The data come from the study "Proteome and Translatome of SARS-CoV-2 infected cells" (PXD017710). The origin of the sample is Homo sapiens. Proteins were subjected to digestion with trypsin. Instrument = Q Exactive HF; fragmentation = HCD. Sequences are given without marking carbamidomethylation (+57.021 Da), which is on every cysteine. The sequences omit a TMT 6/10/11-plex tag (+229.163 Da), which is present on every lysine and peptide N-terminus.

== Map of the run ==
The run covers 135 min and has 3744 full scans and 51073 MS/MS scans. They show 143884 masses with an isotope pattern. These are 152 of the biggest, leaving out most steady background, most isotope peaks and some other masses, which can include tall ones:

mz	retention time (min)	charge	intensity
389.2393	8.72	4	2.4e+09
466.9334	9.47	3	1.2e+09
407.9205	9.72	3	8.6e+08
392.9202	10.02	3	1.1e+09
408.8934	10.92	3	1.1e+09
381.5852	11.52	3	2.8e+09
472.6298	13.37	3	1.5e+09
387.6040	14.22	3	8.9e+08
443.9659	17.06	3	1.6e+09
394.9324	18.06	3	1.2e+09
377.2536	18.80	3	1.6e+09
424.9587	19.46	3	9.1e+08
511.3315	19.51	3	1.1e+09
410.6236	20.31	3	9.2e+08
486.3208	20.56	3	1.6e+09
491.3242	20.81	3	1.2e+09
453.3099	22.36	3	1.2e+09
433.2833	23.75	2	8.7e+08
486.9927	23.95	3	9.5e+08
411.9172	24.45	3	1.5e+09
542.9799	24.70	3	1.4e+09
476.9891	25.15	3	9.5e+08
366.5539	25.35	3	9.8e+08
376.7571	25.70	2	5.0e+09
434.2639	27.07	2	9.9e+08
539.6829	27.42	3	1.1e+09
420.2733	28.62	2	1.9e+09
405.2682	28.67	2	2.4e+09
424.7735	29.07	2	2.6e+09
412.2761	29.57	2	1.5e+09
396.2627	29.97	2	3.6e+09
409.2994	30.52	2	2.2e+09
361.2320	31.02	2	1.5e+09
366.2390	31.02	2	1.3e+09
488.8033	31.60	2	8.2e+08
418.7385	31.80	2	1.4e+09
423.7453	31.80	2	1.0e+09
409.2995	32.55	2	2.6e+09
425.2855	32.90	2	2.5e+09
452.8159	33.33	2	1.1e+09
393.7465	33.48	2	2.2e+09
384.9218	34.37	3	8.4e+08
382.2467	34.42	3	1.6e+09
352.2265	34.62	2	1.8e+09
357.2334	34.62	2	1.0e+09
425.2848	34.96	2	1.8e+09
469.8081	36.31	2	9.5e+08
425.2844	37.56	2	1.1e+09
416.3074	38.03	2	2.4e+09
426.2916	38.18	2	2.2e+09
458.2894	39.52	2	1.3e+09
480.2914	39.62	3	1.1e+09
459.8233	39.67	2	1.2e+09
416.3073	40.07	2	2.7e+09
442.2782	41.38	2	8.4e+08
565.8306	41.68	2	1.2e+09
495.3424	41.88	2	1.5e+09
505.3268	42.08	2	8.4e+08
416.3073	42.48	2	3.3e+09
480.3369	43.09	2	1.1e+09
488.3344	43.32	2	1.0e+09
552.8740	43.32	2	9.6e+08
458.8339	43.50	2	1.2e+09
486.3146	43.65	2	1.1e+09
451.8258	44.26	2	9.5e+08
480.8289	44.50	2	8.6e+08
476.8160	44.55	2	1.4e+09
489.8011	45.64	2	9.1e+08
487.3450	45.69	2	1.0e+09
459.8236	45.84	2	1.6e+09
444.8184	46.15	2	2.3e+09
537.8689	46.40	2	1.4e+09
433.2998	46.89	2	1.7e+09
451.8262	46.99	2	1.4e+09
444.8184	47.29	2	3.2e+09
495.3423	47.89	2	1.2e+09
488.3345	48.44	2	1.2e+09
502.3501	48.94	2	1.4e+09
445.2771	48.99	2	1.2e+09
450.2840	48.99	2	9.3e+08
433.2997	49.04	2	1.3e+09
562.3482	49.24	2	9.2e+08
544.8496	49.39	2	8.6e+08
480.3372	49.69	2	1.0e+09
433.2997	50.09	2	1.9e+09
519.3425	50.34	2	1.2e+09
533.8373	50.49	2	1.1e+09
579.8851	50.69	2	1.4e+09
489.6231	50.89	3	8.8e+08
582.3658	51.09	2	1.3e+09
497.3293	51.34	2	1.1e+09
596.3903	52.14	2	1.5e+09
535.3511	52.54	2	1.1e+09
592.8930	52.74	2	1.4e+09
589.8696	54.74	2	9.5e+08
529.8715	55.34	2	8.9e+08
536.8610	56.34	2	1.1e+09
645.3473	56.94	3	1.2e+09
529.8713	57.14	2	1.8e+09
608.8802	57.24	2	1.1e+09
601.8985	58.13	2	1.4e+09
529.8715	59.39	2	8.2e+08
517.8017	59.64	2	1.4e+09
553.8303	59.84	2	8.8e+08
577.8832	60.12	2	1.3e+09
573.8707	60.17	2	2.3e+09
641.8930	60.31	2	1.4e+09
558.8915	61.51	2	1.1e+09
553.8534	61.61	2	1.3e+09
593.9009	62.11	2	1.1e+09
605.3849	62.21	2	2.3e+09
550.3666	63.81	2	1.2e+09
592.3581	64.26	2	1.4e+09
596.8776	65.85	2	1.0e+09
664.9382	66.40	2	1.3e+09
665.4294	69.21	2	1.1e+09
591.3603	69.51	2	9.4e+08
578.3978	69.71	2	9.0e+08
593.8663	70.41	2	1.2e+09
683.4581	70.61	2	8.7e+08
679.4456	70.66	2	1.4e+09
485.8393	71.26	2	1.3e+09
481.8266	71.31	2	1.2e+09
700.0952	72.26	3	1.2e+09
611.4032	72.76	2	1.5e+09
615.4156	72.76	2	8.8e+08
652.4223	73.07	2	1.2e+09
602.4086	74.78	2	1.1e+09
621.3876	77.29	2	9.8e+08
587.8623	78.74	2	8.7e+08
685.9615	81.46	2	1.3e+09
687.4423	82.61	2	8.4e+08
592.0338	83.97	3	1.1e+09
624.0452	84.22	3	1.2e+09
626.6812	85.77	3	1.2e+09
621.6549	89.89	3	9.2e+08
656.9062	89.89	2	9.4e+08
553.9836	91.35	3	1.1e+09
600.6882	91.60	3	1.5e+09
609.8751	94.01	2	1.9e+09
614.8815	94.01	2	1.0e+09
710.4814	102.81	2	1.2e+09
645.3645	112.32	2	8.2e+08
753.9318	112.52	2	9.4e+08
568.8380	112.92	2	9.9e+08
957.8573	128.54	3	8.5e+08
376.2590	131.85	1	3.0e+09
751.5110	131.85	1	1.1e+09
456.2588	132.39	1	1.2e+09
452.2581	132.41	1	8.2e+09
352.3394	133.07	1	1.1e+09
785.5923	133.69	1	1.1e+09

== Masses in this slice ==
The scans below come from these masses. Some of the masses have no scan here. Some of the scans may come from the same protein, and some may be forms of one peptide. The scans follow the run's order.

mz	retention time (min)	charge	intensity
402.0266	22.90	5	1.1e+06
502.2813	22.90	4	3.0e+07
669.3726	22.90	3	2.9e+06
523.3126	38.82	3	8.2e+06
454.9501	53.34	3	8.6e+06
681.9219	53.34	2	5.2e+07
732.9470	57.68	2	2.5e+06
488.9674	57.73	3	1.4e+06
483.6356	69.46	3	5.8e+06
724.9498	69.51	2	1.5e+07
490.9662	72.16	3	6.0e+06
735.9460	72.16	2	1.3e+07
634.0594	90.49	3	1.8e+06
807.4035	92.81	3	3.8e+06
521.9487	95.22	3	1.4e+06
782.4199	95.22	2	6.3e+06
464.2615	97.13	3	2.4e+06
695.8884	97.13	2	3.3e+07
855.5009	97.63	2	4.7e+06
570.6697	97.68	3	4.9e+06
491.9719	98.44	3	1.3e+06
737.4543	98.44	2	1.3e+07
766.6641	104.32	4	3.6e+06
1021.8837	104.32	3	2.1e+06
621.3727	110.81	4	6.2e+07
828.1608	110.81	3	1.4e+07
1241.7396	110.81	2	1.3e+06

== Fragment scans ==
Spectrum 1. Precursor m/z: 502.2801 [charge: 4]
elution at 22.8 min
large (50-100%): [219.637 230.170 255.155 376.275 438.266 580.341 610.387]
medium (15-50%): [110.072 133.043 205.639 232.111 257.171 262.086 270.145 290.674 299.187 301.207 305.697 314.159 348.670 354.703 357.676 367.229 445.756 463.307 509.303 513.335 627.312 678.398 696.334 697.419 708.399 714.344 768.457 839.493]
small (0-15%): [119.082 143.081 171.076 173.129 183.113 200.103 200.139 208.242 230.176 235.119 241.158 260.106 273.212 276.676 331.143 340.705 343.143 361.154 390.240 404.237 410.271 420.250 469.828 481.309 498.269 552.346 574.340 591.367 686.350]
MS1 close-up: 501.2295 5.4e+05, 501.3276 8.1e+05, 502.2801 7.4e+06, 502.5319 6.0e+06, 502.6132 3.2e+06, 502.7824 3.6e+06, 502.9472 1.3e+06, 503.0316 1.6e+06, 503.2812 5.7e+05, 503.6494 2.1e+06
Assigned peaks:
376.275 → y1 +K
513.335 → y2 +H
257.171 → y2^2
610.387 → y3 +P
305.697 → y3^2
697.419 → y4 +S
768.457 → y5 +A
839.493 → y6 +A
420.250 → y6^2
301.207 → b1 +A
438.266 → b2 +H
219.637 → b2^2
509.303 → b3 +A
255.155 → b3^2
580.341 → b4 +A
290.674 → b4^2
708.399 → b5 +Q
354.703 → b5^2
404.237 → b6^2 +V
445.756 → b7-18^2
273.212 → a1
410.271 → a2
481.309 → a3
552.346 → a4
143.081 → internal AA
200.103 → internal AQ
232.111 → internal CV-28
235.119 → internal PH
260.106 → internal CV
262.086 → internal TC
331.143 → internal CVA
343.143 → internal VTC-18
361.154 → internal VTC
110.072 → imm. H
133.043 → imm. C(cam)
230.170 → tag ion
Plausible peptides:
* AHAAQVTCVAASPHK (confident, 99%)

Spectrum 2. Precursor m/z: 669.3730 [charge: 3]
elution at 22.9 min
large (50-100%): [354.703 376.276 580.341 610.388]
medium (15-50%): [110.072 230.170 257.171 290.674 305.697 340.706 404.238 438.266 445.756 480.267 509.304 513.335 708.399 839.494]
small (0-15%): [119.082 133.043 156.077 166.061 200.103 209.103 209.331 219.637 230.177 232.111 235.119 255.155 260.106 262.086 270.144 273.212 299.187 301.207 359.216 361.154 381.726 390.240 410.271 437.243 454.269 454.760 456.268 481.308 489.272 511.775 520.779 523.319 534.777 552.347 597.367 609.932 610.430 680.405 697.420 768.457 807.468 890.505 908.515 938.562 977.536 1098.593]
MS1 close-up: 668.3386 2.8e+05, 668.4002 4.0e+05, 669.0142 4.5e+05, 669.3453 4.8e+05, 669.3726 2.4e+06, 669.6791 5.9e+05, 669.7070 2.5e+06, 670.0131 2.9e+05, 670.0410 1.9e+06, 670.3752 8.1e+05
The same neutral mass as scan 1, at another charge and at about the same time. Recurring here: that scan's y1, y2, y2^2, y3, y3^2, y4, y5 and y6.
Assigned peaks:
376.276 → y1 +K
513.335 → y2 +H
257.171 → y2^2
610.388 → y3 +P
305.697 → y3^2
697.420 → y4 +S
768.457 → y5 +A
839.494 → y6 +A
938.562 → y7 +V
1098.593 → y8 +C
301.207 → b1 +A
438.266 → b2 +H
219.637 → b2^2
509.304 → b3 +A
255.155 → b3^2
580.341 → b4 +A
290.674 → b4^2
708.399 → b5 +Q
354.703 → b5^2
807.468 → b6 +V
404.238 → b6^2
908.515 → b7 +T
454.760 → b7^2
534.777 → b8^2 +C
890.505 → b7-18
445.756 → b7-18^2
273.212 → a1
410.271 → a2
481.308 → a3
552.347 → a4
680.405 → a5
200.103 → internal AQ
209.103 → internal HA
232.111 → internal CV-28
235.119 → internal PH
260.106 → internal CV
262.086 → internal TC
361.154 → internal VTC
110.072 → imm. H
133.043 → imm. C(cam)
230.170 → tag ion
Plausible peptides:
* AHAAQVTCVAASPHK (confident, 99%)

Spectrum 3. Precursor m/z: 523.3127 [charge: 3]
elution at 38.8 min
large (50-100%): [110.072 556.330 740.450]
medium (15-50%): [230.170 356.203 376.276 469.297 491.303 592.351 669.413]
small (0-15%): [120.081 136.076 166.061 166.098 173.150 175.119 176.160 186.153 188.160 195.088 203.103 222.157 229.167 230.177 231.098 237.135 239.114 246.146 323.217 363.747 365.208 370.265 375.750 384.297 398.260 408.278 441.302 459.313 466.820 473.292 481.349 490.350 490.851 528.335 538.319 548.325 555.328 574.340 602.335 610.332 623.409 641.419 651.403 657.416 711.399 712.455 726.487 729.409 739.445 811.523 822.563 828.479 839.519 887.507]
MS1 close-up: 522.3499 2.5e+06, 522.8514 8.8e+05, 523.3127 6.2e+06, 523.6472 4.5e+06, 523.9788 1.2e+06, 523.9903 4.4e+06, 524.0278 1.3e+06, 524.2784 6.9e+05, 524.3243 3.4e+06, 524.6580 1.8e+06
Assigned peaks:
376.276 → y1 +K
491.303 → y2 +D
592.351 → y3 +T
729.409 → y4 +H
365.208 → y4^2
828.479 → y5 +V
398.260 → b2 +PA
469.297 → b3 +A
556.330 → b4 +S
669.413 → b5 +L
740.450 → b6 +A
839.519 → b7 +V
473.292 → y2-18
574.340 → y3-18
711.399 → y4-18
356.203 → y4-18^2
538.319 → b4-18
651.403 → b5-18
370.265 → a2
441.302 → a3
528.335 → a4
641.419 → a5
712.455 → a6
811.523 → a7
237.135 → internal VH
239.114 → internal HT
110.072 → imm. H
230.170 → tag ion
Plausible peptides:
* PAASLAVHTDK (confident, 99%)

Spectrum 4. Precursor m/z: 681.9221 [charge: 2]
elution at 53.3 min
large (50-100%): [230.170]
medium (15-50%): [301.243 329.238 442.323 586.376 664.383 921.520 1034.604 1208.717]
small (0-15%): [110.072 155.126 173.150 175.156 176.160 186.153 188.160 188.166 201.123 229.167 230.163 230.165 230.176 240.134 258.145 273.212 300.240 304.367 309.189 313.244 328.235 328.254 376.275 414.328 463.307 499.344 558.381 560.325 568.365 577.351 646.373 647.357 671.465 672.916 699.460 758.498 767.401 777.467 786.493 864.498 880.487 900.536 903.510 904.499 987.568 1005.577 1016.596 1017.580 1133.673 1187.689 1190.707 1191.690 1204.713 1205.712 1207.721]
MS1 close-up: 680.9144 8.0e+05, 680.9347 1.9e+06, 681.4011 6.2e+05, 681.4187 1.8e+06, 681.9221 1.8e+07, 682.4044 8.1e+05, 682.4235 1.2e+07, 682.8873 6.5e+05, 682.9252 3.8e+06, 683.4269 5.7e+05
Assigned peaks:
376.275 → y1 +K
463.307 → y2 +S
577.351 → y3 +N
664.383 → y4 +S
777.467 → y5 +L
864.498 → y6 +S
921.520 → y7 +G
1034.604 → y8 +I
329.238 → b1 +V
442.323 → b2 +I
499.344 → b3 +G
586.376 → b4 +S
699.460 → b5 +L
786.493 → b6 +S
900.536 → b7 +N
987.568 → b8 +S
560.325 → y3-17
646.373 → y4-18
647.357 → y4-17
903.510 → y7-18
904.499 → y7-17
1016.596 → y8-18
1017.580 → y8-17
568.365 → b4-18
301.243 → a1
414.328 → a2
558.381 → a4
671.465 → a5
758.498 → a6
672.916 → parent-18^2
201.123 → internal SL
240.134 → internal IGS-18
258.145 → internal IGS
230.170 → tag ion
Plausible peptides:
* VIGSLSNSK (confident, 99%)

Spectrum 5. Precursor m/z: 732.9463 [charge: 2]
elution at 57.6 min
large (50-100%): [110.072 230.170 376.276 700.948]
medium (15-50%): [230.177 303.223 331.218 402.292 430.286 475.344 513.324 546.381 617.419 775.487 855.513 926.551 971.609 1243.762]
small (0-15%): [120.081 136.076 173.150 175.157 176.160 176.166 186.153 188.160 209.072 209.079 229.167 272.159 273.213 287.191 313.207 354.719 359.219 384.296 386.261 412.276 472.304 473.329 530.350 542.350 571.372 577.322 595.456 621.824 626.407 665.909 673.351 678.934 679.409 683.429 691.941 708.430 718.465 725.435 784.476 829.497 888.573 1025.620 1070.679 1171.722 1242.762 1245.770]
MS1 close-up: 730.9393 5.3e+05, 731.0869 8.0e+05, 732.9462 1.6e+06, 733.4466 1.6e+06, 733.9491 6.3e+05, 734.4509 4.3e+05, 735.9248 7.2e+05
Assigned peaks:
376.276 → y1 +K
475.344 → y2 +V
546.381 → y3 +A
617.419 → y4 +A
718.465 → y5 +T
775.487 → y6 +G
888.573 → y7 +L
331.218 → b1 +T
430.286 → b2 +V
577.322 → b3 +M[Oxidation]
971.609 → y8-64
1070.679 → y9-64
412.276 → b2-18
513.324 → b3-64
626.407 → b4-64
683.429 → b5-64
784.476 → b6-64
855.513 → b7-64
926.551 → b8-64
1025.620 → b9-64
303.223 → a1
402.292 → a2
700.948 → parent-64^2
272.159 → internal LGT
230.170 → tag ion
Plausible peptides:
* TVM[Oxidation]LGTAAVK (confident, 99%)

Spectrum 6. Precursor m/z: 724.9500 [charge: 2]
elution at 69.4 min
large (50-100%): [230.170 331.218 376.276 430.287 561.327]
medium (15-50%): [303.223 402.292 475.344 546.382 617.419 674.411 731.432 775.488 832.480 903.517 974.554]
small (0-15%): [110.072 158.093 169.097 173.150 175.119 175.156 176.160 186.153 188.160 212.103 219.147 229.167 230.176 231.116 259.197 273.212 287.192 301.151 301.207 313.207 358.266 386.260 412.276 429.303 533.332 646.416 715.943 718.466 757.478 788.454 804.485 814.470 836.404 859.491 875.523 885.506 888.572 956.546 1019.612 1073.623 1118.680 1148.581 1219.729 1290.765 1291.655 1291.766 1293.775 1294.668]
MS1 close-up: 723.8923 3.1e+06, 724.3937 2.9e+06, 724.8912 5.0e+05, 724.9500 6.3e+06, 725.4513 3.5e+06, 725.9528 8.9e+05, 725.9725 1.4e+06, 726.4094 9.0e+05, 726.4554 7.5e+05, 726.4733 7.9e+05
Against scan 5, the neutral mass is about 15.99 Da lighter. Recurring here: that scan's b2, y1, y2, y3, y4, y5, y6 and y7. Moved by the same mass: that scan's b3 to 561.327.
Assigned peaks:
376.276 → y1 +K
475.344 → y2 +V
546.382 → y3 +A
617.419 → y4 +A
718.466 → y5 +T
775.488 → y6 +G
888.572 → y7 +L
1019.612 → y8 +M
1118.680 → y9 +V
331.218 → b1 +T
430.287 → b2 +V
561.327 → b3 +M
674.411 → b4 +L
731.432 → b5 +G
832.480 → b6 +T
903.517 → b7 +A
974.554 → b8 +A
1073.623 → b9 +V
358.266 → y1-18
757.478 → y6-18
412.276 → b2-18
814.470 → b6-18
885.506 → b7-18
956.546 → b8-18
303.223 → a1
402.292 → a2
533.332 → a3
646.416 → a4
804.485 → a6
875.523 → a7
715.943 → parent-18^2
231.116 → internal VM
301.151 → internal GTAA
230.170 → tag ion
Plausible peptides:
* TVMLGTAAVK (confident, 99%)

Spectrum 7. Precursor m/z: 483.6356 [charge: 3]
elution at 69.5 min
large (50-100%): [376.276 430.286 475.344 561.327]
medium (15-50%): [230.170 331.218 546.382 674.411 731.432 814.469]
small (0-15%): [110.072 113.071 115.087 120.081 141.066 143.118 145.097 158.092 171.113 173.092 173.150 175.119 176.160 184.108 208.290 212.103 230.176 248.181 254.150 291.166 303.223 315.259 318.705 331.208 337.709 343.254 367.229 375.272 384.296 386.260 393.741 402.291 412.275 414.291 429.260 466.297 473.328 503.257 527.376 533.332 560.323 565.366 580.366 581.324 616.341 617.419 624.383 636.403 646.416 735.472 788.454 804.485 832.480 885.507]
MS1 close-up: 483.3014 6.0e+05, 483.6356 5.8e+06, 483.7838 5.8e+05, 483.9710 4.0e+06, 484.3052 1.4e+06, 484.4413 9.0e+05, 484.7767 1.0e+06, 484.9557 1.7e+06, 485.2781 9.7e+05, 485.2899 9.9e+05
Same neutral mass as scan 6, at another charge and at about the same time. The peaks in common include that scan's b3, b4, b5, b6, y1, y2, y3 and y4.
Assigned peaks:
376.276 → y1 +K
475.344 → y2 +V
546.382 → y3 +A
617.419 → y4 +A
331.218 → b1 +T
430.286 → b2 +V
561.327 → b3 +M
674.411 → b4 +L
731.432 → b5 +G
832.480 → b6 +T
412.275 → b2-18
814.469 → b6-18
885.507 → b7-18
303.223 → a1
402.291 → a2
533.332 → a3
646.416 → a4
804.485 → a6
143.118 → internal LG-28
145.097 → internal TA-28
171.113 → internal LG
173.092 → internal TA
230.170 → tag ion
Plausible peptides:
* TVMLGTAAVK (confident, 99%)

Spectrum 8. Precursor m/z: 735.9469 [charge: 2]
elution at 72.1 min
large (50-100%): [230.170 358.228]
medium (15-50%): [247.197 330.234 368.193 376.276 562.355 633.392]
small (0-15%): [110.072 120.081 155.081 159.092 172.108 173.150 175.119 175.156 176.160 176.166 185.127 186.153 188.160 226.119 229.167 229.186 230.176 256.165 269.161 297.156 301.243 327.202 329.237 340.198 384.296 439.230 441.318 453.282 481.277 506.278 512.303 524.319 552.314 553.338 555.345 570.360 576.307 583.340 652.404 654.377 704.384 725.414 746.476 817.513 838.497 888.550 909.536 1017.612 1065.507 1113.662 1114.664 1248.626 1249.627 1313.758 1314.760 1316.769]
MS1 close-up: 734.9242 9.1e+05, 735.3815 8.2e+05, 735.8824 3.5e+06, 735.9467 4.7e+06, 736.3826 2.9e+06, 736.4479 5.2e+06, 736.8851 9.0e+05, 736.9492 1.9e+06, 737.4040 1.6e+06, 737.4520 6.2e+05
Assigned peaks:
376.276 → y1 +K
562.355 → y2 +W
633.392 → y3 +A
746.476 → y4 +L
817.513 → y5 +A
888.550 → y6 +A
1113.662 → y9 +PGA
358.228 → b1 +Q
512.303 → b3 +PG
583.340 → b4 +A
654.377 → b5 +A
725.414 → b6 +A
838.497 → b7 +L
909.536 → b8 +A
330.234 → a1
555.345 → a4
155.081 → internal PG
185.127 → internal AL
226.119 → internal PGA
256.165 → internal AAL
297.156 → internal PGAA
327.202 → internal AAAL
368.193 → internal PGAAA
481.277 → internal PGAAAL
159.092 → imm. W
230.170 → tag ion
1114.664 → y9 M+1
Plausible peptides:
* QPGAAALAWK (confident, 99%)

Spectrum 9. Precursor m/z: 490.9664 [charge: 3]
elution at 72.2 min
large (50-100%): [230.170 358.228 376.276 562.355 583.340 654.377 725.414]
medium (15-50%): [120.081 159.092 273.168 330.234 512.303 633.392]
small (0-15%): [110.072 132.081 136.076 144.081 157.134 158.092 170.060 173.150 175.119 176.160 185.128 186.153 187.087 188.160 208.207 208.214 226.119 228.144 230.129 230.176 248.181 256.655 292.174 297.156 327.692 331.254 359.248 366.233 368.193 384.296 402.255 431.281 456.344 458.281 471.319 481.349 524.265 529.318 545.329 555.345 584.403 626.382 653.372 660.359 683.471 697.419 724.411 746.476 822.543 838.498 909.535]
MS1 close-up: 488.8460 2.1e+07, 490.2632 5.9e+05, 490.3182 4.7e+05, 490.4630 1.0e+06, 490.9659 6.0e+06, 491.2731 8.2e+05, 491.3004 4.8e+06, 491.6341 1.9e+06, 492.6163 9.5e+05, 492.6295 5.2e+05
The same neutral mass as scan 8, in a different charge state and at about the same time. Shared peaks include that scan's b5, b6, b7, b8, y1, y2, y3 and y4.
Assigned peaks:
376.276 → y1 +K
562.355 → y2 +W
633.392 → y3 +A
746.476 → y4 +L
358.228 → b1 +Q
512.303 → b3 +PG
583.340 → b4 +A
654.377 → b5 +A
725.414 → b6 +A
838.498 → b7 +L
909.535 → b8 +A
359.248 → y1-17
545.329 → y2-17
273.168 → y2-17^2
330.234 → a1
555.345 → a4
626.382 → a5
697.419 → a6
157.134 → internal AL-28
185.128 → internal AL
226.119 → internal PGA
297.156 → internal PGAA
368.193 → internal PGAAA
159.092 → imm. W
230.170 → tag ion
Plausible peptides:
* QPGAAALAWK (confident, 99%)

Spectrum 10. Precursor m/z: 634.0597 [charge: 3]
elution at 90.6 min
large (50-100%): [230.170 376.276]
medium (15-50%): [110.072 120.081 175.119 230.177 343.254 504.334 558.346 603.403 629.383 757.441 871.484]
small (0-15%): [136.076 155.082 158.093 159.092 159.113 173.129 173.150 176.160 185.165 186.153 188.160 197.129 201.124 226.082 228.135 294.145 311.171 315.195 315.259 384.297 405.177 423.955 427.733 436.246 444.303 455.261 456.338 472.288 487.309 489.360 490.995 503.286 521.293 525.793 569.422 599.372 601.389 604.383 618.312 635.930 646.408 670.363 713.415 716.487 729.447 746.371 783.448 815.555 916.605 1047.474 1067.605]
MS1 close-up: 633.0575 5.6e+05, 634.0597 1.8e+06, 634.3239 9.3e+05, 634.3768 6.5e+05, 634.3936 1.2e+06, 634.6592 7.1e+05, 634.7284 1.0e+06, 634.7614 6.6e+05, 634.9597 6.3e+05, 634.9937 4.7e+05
Assigned peaks:
376.276 → y1 +K
504.334 → y2 +Q
603.403 → y3 +V
716.487 → y4 +I
815.555 → y5 +V
916.605 → y6 +T
343.254 → b1 +I
444.303 → b2 +T
558.346 → b3 +N
629.383 → b4 +A
757.441 → b5 +Q
871.484 → b6 +N
487.309 → y2-17
1067.605 → b8-18
315.259 → a1
601.389 → a4
729.447 → a5
230.170 → tag ion
Plausible peptides:
* ITNAQNITVIVQK (confident, 99%)

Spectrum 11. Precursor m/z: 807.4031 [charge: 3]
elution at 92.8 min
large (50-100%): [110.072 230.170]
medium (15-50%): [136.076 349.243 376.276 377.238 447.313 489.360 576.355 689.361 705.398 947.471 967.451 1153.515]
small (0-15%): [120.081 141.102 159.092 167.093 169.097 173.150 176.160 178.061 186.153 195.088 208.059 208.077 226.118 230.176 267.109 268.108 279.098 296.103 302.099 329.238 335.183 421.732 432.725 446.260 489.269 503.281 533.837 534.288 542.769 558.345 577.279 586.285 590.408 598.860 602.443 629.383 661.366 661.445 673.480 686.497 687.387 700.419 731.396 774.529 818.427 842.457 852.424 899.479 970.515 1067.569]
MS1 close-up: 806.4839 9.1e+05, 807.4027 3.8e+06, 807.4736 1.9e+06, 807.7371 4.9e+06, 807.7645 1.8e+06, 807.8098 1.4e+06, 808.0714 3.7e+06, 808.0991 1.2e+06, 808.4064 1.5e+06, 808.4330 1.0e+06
Assigned peaks:
376.276 → y1 +K
447.313 → y2 +A
576.355 → y3 +E
705.398 → y4 +E
842.457 → y5 +H
421.732 → y5^2
899.479 → y6 +G
970.515 → y7 +A
1067.569 → y8 +P
534.288 → y8^2
377.238 → b1 +F
446.260 → b2 +S[Dehydrated]
503.281 → b3 +G
689.361 → b4 +W
852.424 → b5 +Y
967.451 → b6 +D
1153.515 → b8 +AD
558.345 → y3-18
687.387 → y4-18
349.243 → a1
661.366 → a4
141.102 → internal PA-28
167.093 → internal GH-28
169.097 → internal PA
195.088 → internal GH
226.118 → internal PAG
267.109 → internal HE
279.098 → internal YD
302.099 → internal DAD
110.072 → imm. H
120.081 → imm. F
136.076 → imm. Y
159.092 → imm. W
230.170 → tag ion
Plausible peptides:
* FS[Dehydrated]GWYDADLSPAGHEEAK (fairly confident, 90%)

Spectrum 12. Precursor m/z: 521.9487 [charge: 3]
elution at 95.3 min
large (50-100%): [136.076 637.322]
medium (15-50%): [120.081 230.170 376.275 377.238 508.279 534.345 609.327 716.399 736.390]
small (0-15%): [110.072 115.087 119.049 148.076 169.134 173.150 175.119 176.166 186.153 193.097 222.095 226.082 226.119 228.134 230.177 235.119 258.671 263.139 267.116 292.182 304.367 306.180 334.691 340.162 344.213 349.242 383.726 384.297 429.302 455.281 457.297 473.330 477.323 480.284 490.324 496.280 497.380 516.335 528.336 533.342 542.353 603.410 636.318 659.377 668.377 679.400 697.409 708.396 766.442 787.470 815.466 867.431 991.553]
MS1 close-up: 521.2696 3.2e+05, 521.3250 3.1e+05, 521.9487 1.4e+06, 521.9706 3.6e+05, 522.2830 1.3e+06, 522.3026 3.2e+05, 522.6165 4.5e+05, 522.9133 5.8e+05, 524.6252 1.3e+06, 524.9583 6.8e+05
Assigned peaks:
376.275 → y1 +K
477.323 → y2 +T
534.345 → y3 +G
697.409 → y4 +Y
377.238 → b1 +F
508.279 → b2 +M
637.322 → b3 +E
736.390 → b4 +V
867.431 → b5 +M
516.335 → y3-18
258.671 → y3-18^2
679.400 → y4-18
349.242 → a1
480.284 → a2
609.327 → a3
708.396 → a4
120.081 → imm. F
136.076 → imm. Y
230.170 → tag ion
Plausible peptides:
* FMEVMYGTK (confident, 99%)

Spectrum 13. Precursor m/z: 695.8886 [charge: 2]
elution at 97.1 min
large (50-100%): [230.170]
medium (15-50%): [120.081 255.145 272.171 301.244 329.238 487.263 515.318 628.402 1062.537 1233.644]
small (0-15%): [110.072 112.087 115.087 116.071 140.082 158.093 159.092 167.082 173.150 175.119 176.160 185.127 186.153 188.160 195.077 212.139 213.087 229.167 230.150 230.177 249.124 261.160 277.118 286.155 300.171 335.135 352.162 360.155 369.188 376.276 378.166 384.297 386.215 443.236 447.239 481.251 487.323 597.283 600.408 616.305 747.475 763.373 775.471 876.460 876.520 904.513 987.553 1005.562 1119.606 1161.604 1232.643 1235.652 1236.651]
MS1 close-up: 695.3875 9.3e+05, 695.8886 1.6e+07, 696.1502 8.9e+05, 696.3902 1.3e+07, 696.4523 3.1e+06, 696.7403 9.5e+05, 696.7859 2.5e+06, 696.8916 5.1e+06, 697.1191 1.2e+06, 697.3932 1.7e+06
Assigned peaks:
175.119 → y1 +R
272.171 → y2 +P
386.215 → y3 +N
487.263 → y4 +T
616.305 → y5 +E
763.373 → y6 +F
876.460 → y7 +L
1062.537 → y8 +W
329.238 → b1 +V
515.318 → b2 +W
628.402 → b3 +L
775.471 → b4 +F
904.513 → b5 +E
1005.562 → b6 +T
1119.606 → b7 +N
158.093 → y1-17
255.145 → y2-17
369.188 → y3-17
987.553 → b6-18
301.244 → a1
487.323 → a2
600.408 → a3
747.475 → a4
876.520 → a5
249.124 → internal FE-28
261.160 → internal LF
277.118 → internal FE
300.171 → internal WL
360.155 → internal FET-18
378.166 → internal FET
447.239 → internal WLF
112.087 → imm. R-17
120.081 → imm. F
159.092 → imm. W
230.170 → tag ion
Plausible peptides:
* VWLFETNPR (confident, 99%)

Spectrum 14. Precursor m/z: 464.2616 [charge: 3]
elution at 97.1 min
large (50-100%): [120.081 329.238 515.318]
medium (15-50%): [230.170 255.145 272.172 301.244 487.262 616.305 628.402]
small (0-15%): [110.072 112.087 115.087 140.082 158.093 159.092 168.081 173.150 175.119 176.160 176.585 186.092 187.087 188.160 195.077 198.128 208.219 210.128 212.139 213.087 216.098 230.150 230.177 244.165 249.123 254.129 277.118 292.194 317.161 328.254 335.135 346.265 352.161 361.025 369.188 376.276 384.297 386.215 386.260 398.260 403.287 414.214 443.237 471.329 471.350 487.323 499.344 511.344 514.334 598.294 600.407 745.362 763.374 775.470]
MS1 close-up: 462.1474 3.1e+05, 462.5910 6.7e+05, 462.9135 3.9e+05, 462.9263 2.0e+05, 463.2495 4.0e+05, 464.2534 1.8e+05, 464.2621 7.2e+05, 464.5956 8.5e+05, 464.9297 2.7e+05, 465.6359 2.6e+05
Same neutral mass as scan 13, in a different charge state and at about the same time. The peaks in common include scan 13's b3, b4, y1, y2, y3, y4, y5 and y6.
Assigned peaks:
175.119 → y1 +R
272.172 → y2 +P
386.215 → y3 +N
487.262 → y4 +T
616.305 → y5 +E
763.374 → y6 +F
329.238 → b1 +V
515.318 → b2 +W
628.402 → b3 +L
775.470 → b4 +F
158.093 → y1-17
255.145 → y2-17
369.188 → y3-17
598.294 → y5-18
745.362 → y6-18
301.244 → a1
487.323 → a2
600.407 → a3
216.098 → internal TN
249.123 → internal FE-28
277.118 → internal FE
112.087 → imm. R-17
120.081 → imm. F
159.092 → imm. W
230.170 → tag ion
Plausible peptides:
* VWLFETNPR (confident, 99%)

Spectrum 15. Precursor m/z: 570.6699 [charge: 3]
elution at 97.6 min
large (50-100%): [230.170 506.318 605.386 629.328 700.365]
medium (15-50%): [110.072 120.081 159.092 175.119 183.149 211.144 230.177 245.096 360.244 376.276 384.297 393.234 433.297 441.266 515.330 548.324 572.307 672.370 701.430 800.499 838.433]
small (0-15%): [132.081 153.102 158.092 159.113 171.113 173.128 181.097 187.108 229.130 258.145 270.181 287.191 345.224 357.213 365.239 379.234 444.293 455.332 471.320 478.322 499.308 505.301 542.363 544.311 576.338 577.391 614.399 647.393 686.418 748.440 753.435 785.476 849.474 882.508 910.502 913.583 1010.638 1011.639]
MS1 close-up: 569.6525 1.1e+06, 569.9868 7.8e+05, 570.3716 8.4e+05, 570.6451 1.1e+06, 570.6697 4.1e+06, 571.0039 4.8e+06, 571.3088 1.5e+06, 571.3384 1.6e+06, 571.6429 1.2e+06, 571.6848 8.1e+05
Assigned peaks:
175.119 → y1 +R
345.224 → y3 +VA
444.293 → y4 +V
515.330 → y5 +A
614.399 → y6 +V
701.430 → y7 +S
800.499 → y8 +V
913.583 → y9 +L
1010.638 → y10 +P
287.191 → b1 +G
441.266 → b3 +PG
572.307 → b4 +M
629.328 → b5 +G
700.365 → b6 +A
910.502 → b8 +PL
158.092 → y1-17
229.130 → y2-17
544.311 → a4
672.370 → a6
882.508 → a8
258.145 → internal SVA
270.181 → internal VAV
357.213 → internal VSVA
230.170 → tag ion
1011.639 → y10 M+1
Plausible peptides:
* GPGMGAPLVSVAVVAR (confident, 99%)

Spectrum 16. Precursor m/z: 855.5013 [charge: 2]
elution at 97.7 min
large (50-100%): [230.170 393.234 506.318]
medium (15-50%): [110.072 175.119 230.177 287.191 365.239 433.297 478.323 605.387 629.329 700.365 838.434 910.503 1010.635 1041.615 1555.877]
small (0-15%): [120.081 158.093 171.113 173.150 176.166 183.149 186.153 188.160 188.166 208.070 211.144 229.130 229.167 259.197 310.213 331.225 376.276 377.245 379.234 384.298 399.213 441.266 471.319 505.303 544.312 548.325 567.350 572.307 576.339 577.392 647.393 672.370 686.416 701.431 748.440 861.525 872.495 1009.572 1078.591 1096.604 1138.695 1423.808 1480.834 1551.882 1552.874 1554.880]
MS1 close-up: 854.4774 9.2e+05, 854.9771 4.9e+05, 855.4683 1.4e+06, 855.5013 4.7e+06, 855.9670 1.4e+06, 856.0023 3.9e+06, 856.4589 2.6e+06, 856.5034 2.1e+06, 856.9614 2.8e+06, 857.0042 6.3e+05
Same neutral mass as scan 15, at another charge and at about the same time. Recurring here: scan 15's b3, b4, b5, b6, b8, y1, y7 and y10.
Assigned peaks:
175.119 → y1 +R
701.431 → y7
1010.635 → y10 +PLV
1138.695 → y12 +GA
1423.808 → y15 +PGM
287.191 → b1 +G
441.266 → b3 +PG
572.307 → b4 +M
629.329 → b5 +G
700.365 → b6 +A
910.503 → b8 +PL
1009.572 → b9 +V
1096.604 → b10 +S
158.093 → y1-17
229.130 → y2-17
1078.591 → b10-18
259.197 → a1
544.312 → a4
672.370 → a6
310.213 → internal PLV
567.350 → internal PLVSVA
230.170 → tag ion
Plausible peptides:
* GPGMGAPLVSVAVVAR (confident, 99%)

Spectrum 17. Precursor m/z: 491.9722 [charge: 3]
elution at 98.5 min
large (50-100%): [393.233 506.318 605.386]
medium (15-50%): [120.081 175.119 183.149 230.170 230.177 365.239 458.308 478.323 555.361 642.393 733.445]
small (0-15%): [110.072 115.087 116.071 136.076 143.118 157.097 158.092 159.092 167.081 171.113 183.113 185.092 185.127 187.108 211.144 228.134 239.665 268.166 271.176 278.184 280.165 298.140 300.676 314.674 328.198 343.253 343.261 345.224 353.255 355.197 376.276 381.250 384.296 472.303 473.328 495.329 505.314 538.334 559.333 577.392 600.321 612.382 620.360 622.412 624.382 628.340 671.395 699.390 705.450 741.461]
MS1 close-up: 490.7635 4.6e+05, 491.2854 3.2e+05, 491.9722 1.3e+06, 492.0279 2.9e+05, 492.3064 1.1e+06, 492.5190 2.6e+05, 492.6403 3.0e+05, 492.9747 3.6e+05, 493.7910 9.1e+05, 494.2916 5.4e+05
Assigned peaks:
175.119 → y1 +R
345.224 → y3 +GI
458.308 → y4 +L
555.361 → y5 +P
278.184 → y5^2
642.393 → y6 +S
741.461 → y7 +V
393.233 → b1 +Y
506.318 → b2 +I
605.386 → b3 +V
733.445 → b4 +Q
158.092 → y1-17
271.176 → y2-17
328.198 → y3-17
538.334 → y5-17
624.382 → y6-18
365.239 → a1
478.323 → a2
577.392 → a3
705.450 → a4
143.118 → internal LG-28
157.097 → internal SP-28
167.081 → internal SP-18
171.113 → internal LG
183.149 → internal PL-28
185.092 → internal SP
187.108 → internal VS
211.144 → internal PL
228.134 → internal VQ
268.166 → internal PLG
355.197 → internal SPLG
381.250 → internal PLGI
136.076 → imm. Y
230.170 → tag ion
Plausible peptides:
* YIVQVSPLGIR (confident, 99%)

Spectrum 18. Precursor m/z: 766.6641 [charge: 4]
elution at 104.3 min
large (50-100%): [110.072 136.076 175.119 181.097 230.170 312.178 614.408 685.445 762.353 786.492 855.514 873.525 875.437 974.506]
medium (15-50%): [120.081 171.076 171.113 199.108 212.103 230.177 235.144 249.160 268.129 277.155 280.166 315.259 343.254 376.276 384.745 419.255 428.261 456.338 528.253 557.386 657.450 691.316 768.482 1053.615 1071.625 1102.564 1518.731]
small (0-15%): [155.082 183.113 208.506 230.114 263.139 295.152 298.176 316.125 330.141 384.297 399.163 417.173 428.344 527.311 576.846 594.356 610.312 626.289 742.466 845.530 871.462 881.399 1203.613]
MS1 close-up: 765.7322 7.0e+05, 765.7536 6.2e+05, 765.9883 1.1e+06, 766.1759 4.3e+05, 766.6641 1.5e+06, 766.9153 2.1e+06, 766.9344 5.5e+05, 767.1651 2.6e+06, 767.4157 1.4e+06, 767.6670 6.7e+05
Assigned peaks:
175.119 → y1 +R
312.178 → y2 +H
528.253 → y4 +SE
691.316 → y5 +Y
762.353 → y6 +A
875.437 → y7 +I
974.506 → y8 +V
1102.564 → y9 +Q
1203.613 → y10 +T
1518.731 → y14
343.254 → b1 +L
456.338 → b2 +I
557.386 → b3 +T
614.408 → b4 +G
685.445 → b5 +A
786.492 → b6 +T
873.525 → b7 +S
1071.625 → b9 +PT
295.152 → y2-17
768.482 → b6-18
855.514 → b7-18
1053.615 → b9-18
315.259 → a1
428.344 → a2
657.450 → a5
845.530 → a7
171.113 → internal PT-28
181.097 → internal PT-18
199.108 → internal PT
212.103 → internal TQ-18
230.114 → internal TQ
235.144 → internal YV-28
249.160 → internal LY-28
263.139 → internal YV
277.155 → internal LY
280.166 → internal PTV-18
298.176 → internal PTV
316.125 → internal SGGN
330.141 → internal GGNT
110.072 → imm. H
136.076 → imm. Y
230.170 → tag ion
Plausible peptides:
* LITGATSPTVLYVSGGNTQVIAYSEHR (confident, 99%)

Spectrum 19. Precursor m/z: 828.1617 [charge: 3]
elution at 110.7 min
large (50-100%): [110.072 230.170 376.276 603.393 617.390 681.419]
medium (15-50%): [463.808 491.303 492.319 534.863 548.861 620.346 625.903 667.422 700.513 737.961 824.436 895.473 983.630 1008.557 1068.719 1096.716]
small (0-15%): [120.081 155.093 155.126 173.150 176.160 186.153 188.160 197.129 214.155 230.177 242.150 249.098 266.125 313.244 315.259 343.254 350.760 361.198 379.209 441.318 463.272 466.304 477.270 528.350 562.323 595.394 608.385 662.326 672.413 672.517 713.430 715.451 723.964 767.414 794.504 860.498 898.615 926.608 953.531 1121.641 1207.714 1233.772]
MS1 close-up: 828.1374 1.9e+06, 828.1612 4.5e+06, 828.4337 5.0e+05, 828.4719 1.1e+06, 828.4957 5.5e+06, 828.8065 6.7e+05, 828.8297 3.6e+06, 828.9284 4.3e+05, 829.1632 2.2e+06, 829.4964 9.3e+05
Assigned peaks:
376.276 → y1 +K
491.303 → y2 +D
620.346 → y3 +E
767.414 → y4 +F
824.436 → y5 +G
895.473 → y6 +A
1008.557 → y7 +L
1121.641 → y8 +L
343.254 → b1 +L
700.513 → b2 +K
350.760 → b2^2
926.608 → b4 +PE
463.808 → b4^2
983.630 → b5 +G
492.319 → b5^2
1096.716 → b6 +L
548.861 → b6^2
1233.772 → b7 +H
617.390 → b7^2
681.419 → b8^2 +Q
737.961 → b9^2 +L
794.504 → b10^2 +L
608.385 → b7-18^2
672.413 → b8-18^2
315.259 → a1
672.517 → a2
898.615 → a4
1068.719 → a6
214.155 → internal QL-28
242.150 → internal QL
266.125 → internal HQ
379.209 → internal LHQ
662.326 → internal PEGLHQ
110.072 → imm. H
120.081 → imm. F
230.170 → tag ion
Plausible peptides:
* LKPEGLHQLLAGFEDK (confident, 99%)

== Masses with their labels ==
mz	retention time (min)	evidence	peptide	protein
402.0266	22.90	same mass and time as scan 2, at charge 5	AHAAQVTCVAASPHK	WDR77
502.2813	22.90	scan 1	AHAAQVTCVAASPHK	WDR77
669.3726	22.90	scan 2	AHAAQVTCVAASPHK	WDR77
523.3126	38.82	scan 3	PAASLAVHTDK	PWP1
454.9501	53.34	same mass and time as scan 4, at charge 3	VIGSLSNSK	ECE1
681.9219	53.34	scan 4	VIGSLSNSK	ECE1
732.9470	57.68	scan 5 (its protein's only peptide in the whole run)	TVM[Oxidation]LGTAAVK	RAB25 (rests on one peptide)
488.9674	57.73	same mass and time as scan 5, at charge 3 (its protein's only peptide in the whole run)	TVM[Oxidation]LGTAAVK	RAB25 (rests on one peptide)
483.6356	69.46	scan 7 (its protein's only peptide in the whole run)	TVMLGTAAVK	RAB25 (rests on one peptide)
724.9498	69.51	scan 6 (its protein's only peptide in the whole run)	TVMLGTAAVK	RAB25 (rests on one peptide)
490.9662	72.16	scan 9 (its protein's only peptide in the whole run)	QPGAAALAWK	TMEM38B (rests on one peptide)
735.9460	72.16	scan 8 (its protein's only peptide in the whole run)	QPGAAALAWK	TMEM38B (rests on one peptide)
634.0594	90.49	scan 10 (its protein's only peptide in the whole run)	ITNAQNITVIVQK	AP4E1 (rests on one peptide)
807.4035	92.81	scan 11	FS[Dehydrated]GWYDADLSPAGHEEAK	PGAM1
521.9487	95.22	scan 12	FMEVMYGTK	ECE1
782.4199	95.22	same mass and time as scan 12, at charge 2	FMEVMYGTK	ECE1
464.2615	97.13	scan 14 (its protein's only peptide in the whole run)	VWLFETNPR	LPCAT3 (rests on one peptide)
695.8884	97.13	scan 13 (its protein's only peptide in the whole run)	VWLFETNPR	LPCAT3 (rests on one peptide)
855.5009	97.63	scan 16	GPGMGAPLVSVAVVAR	OSGEP
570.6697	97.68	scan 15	GPGMGAPLVSVAVVAR	OSGEP
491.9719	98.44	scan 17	YIVQVSPLGIR	CPSF1
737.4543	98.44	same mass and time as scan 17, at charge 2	YIVQVSPLGIR	CPSF1
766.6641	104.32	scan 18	LITGATSPTVLYVSGGNTQVIAYSEHR	OSGEP
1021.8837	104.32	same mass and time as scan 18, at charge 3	LITGATSPTVLYVSGGNTQVIAYSEHR	OSGEP
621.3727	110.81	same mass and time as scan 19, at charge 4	LKPEGLHQLLAGFEDK	ITPA
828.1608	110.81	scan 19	LKPEGLHQLLAGFEDK	ITPA
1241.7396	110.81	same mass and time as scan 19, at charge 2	LKPEGLHQLLAGFEDK	ITPA

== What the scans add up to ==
- Scans 4 and 12: 2 peptides of Endothelin-converting enzyme 1 (ECE1, P42892). These scans cover residues 417-425 and 739-747 of its 770 residues.
- Scans 15, 16 and 18: 2 peptides of tRNA N6-adenosine threonylcarbamoyltransferase (OSGEP, Q9NPF4). These scans cover residues 79-94 and 119-145 of its 335 residues.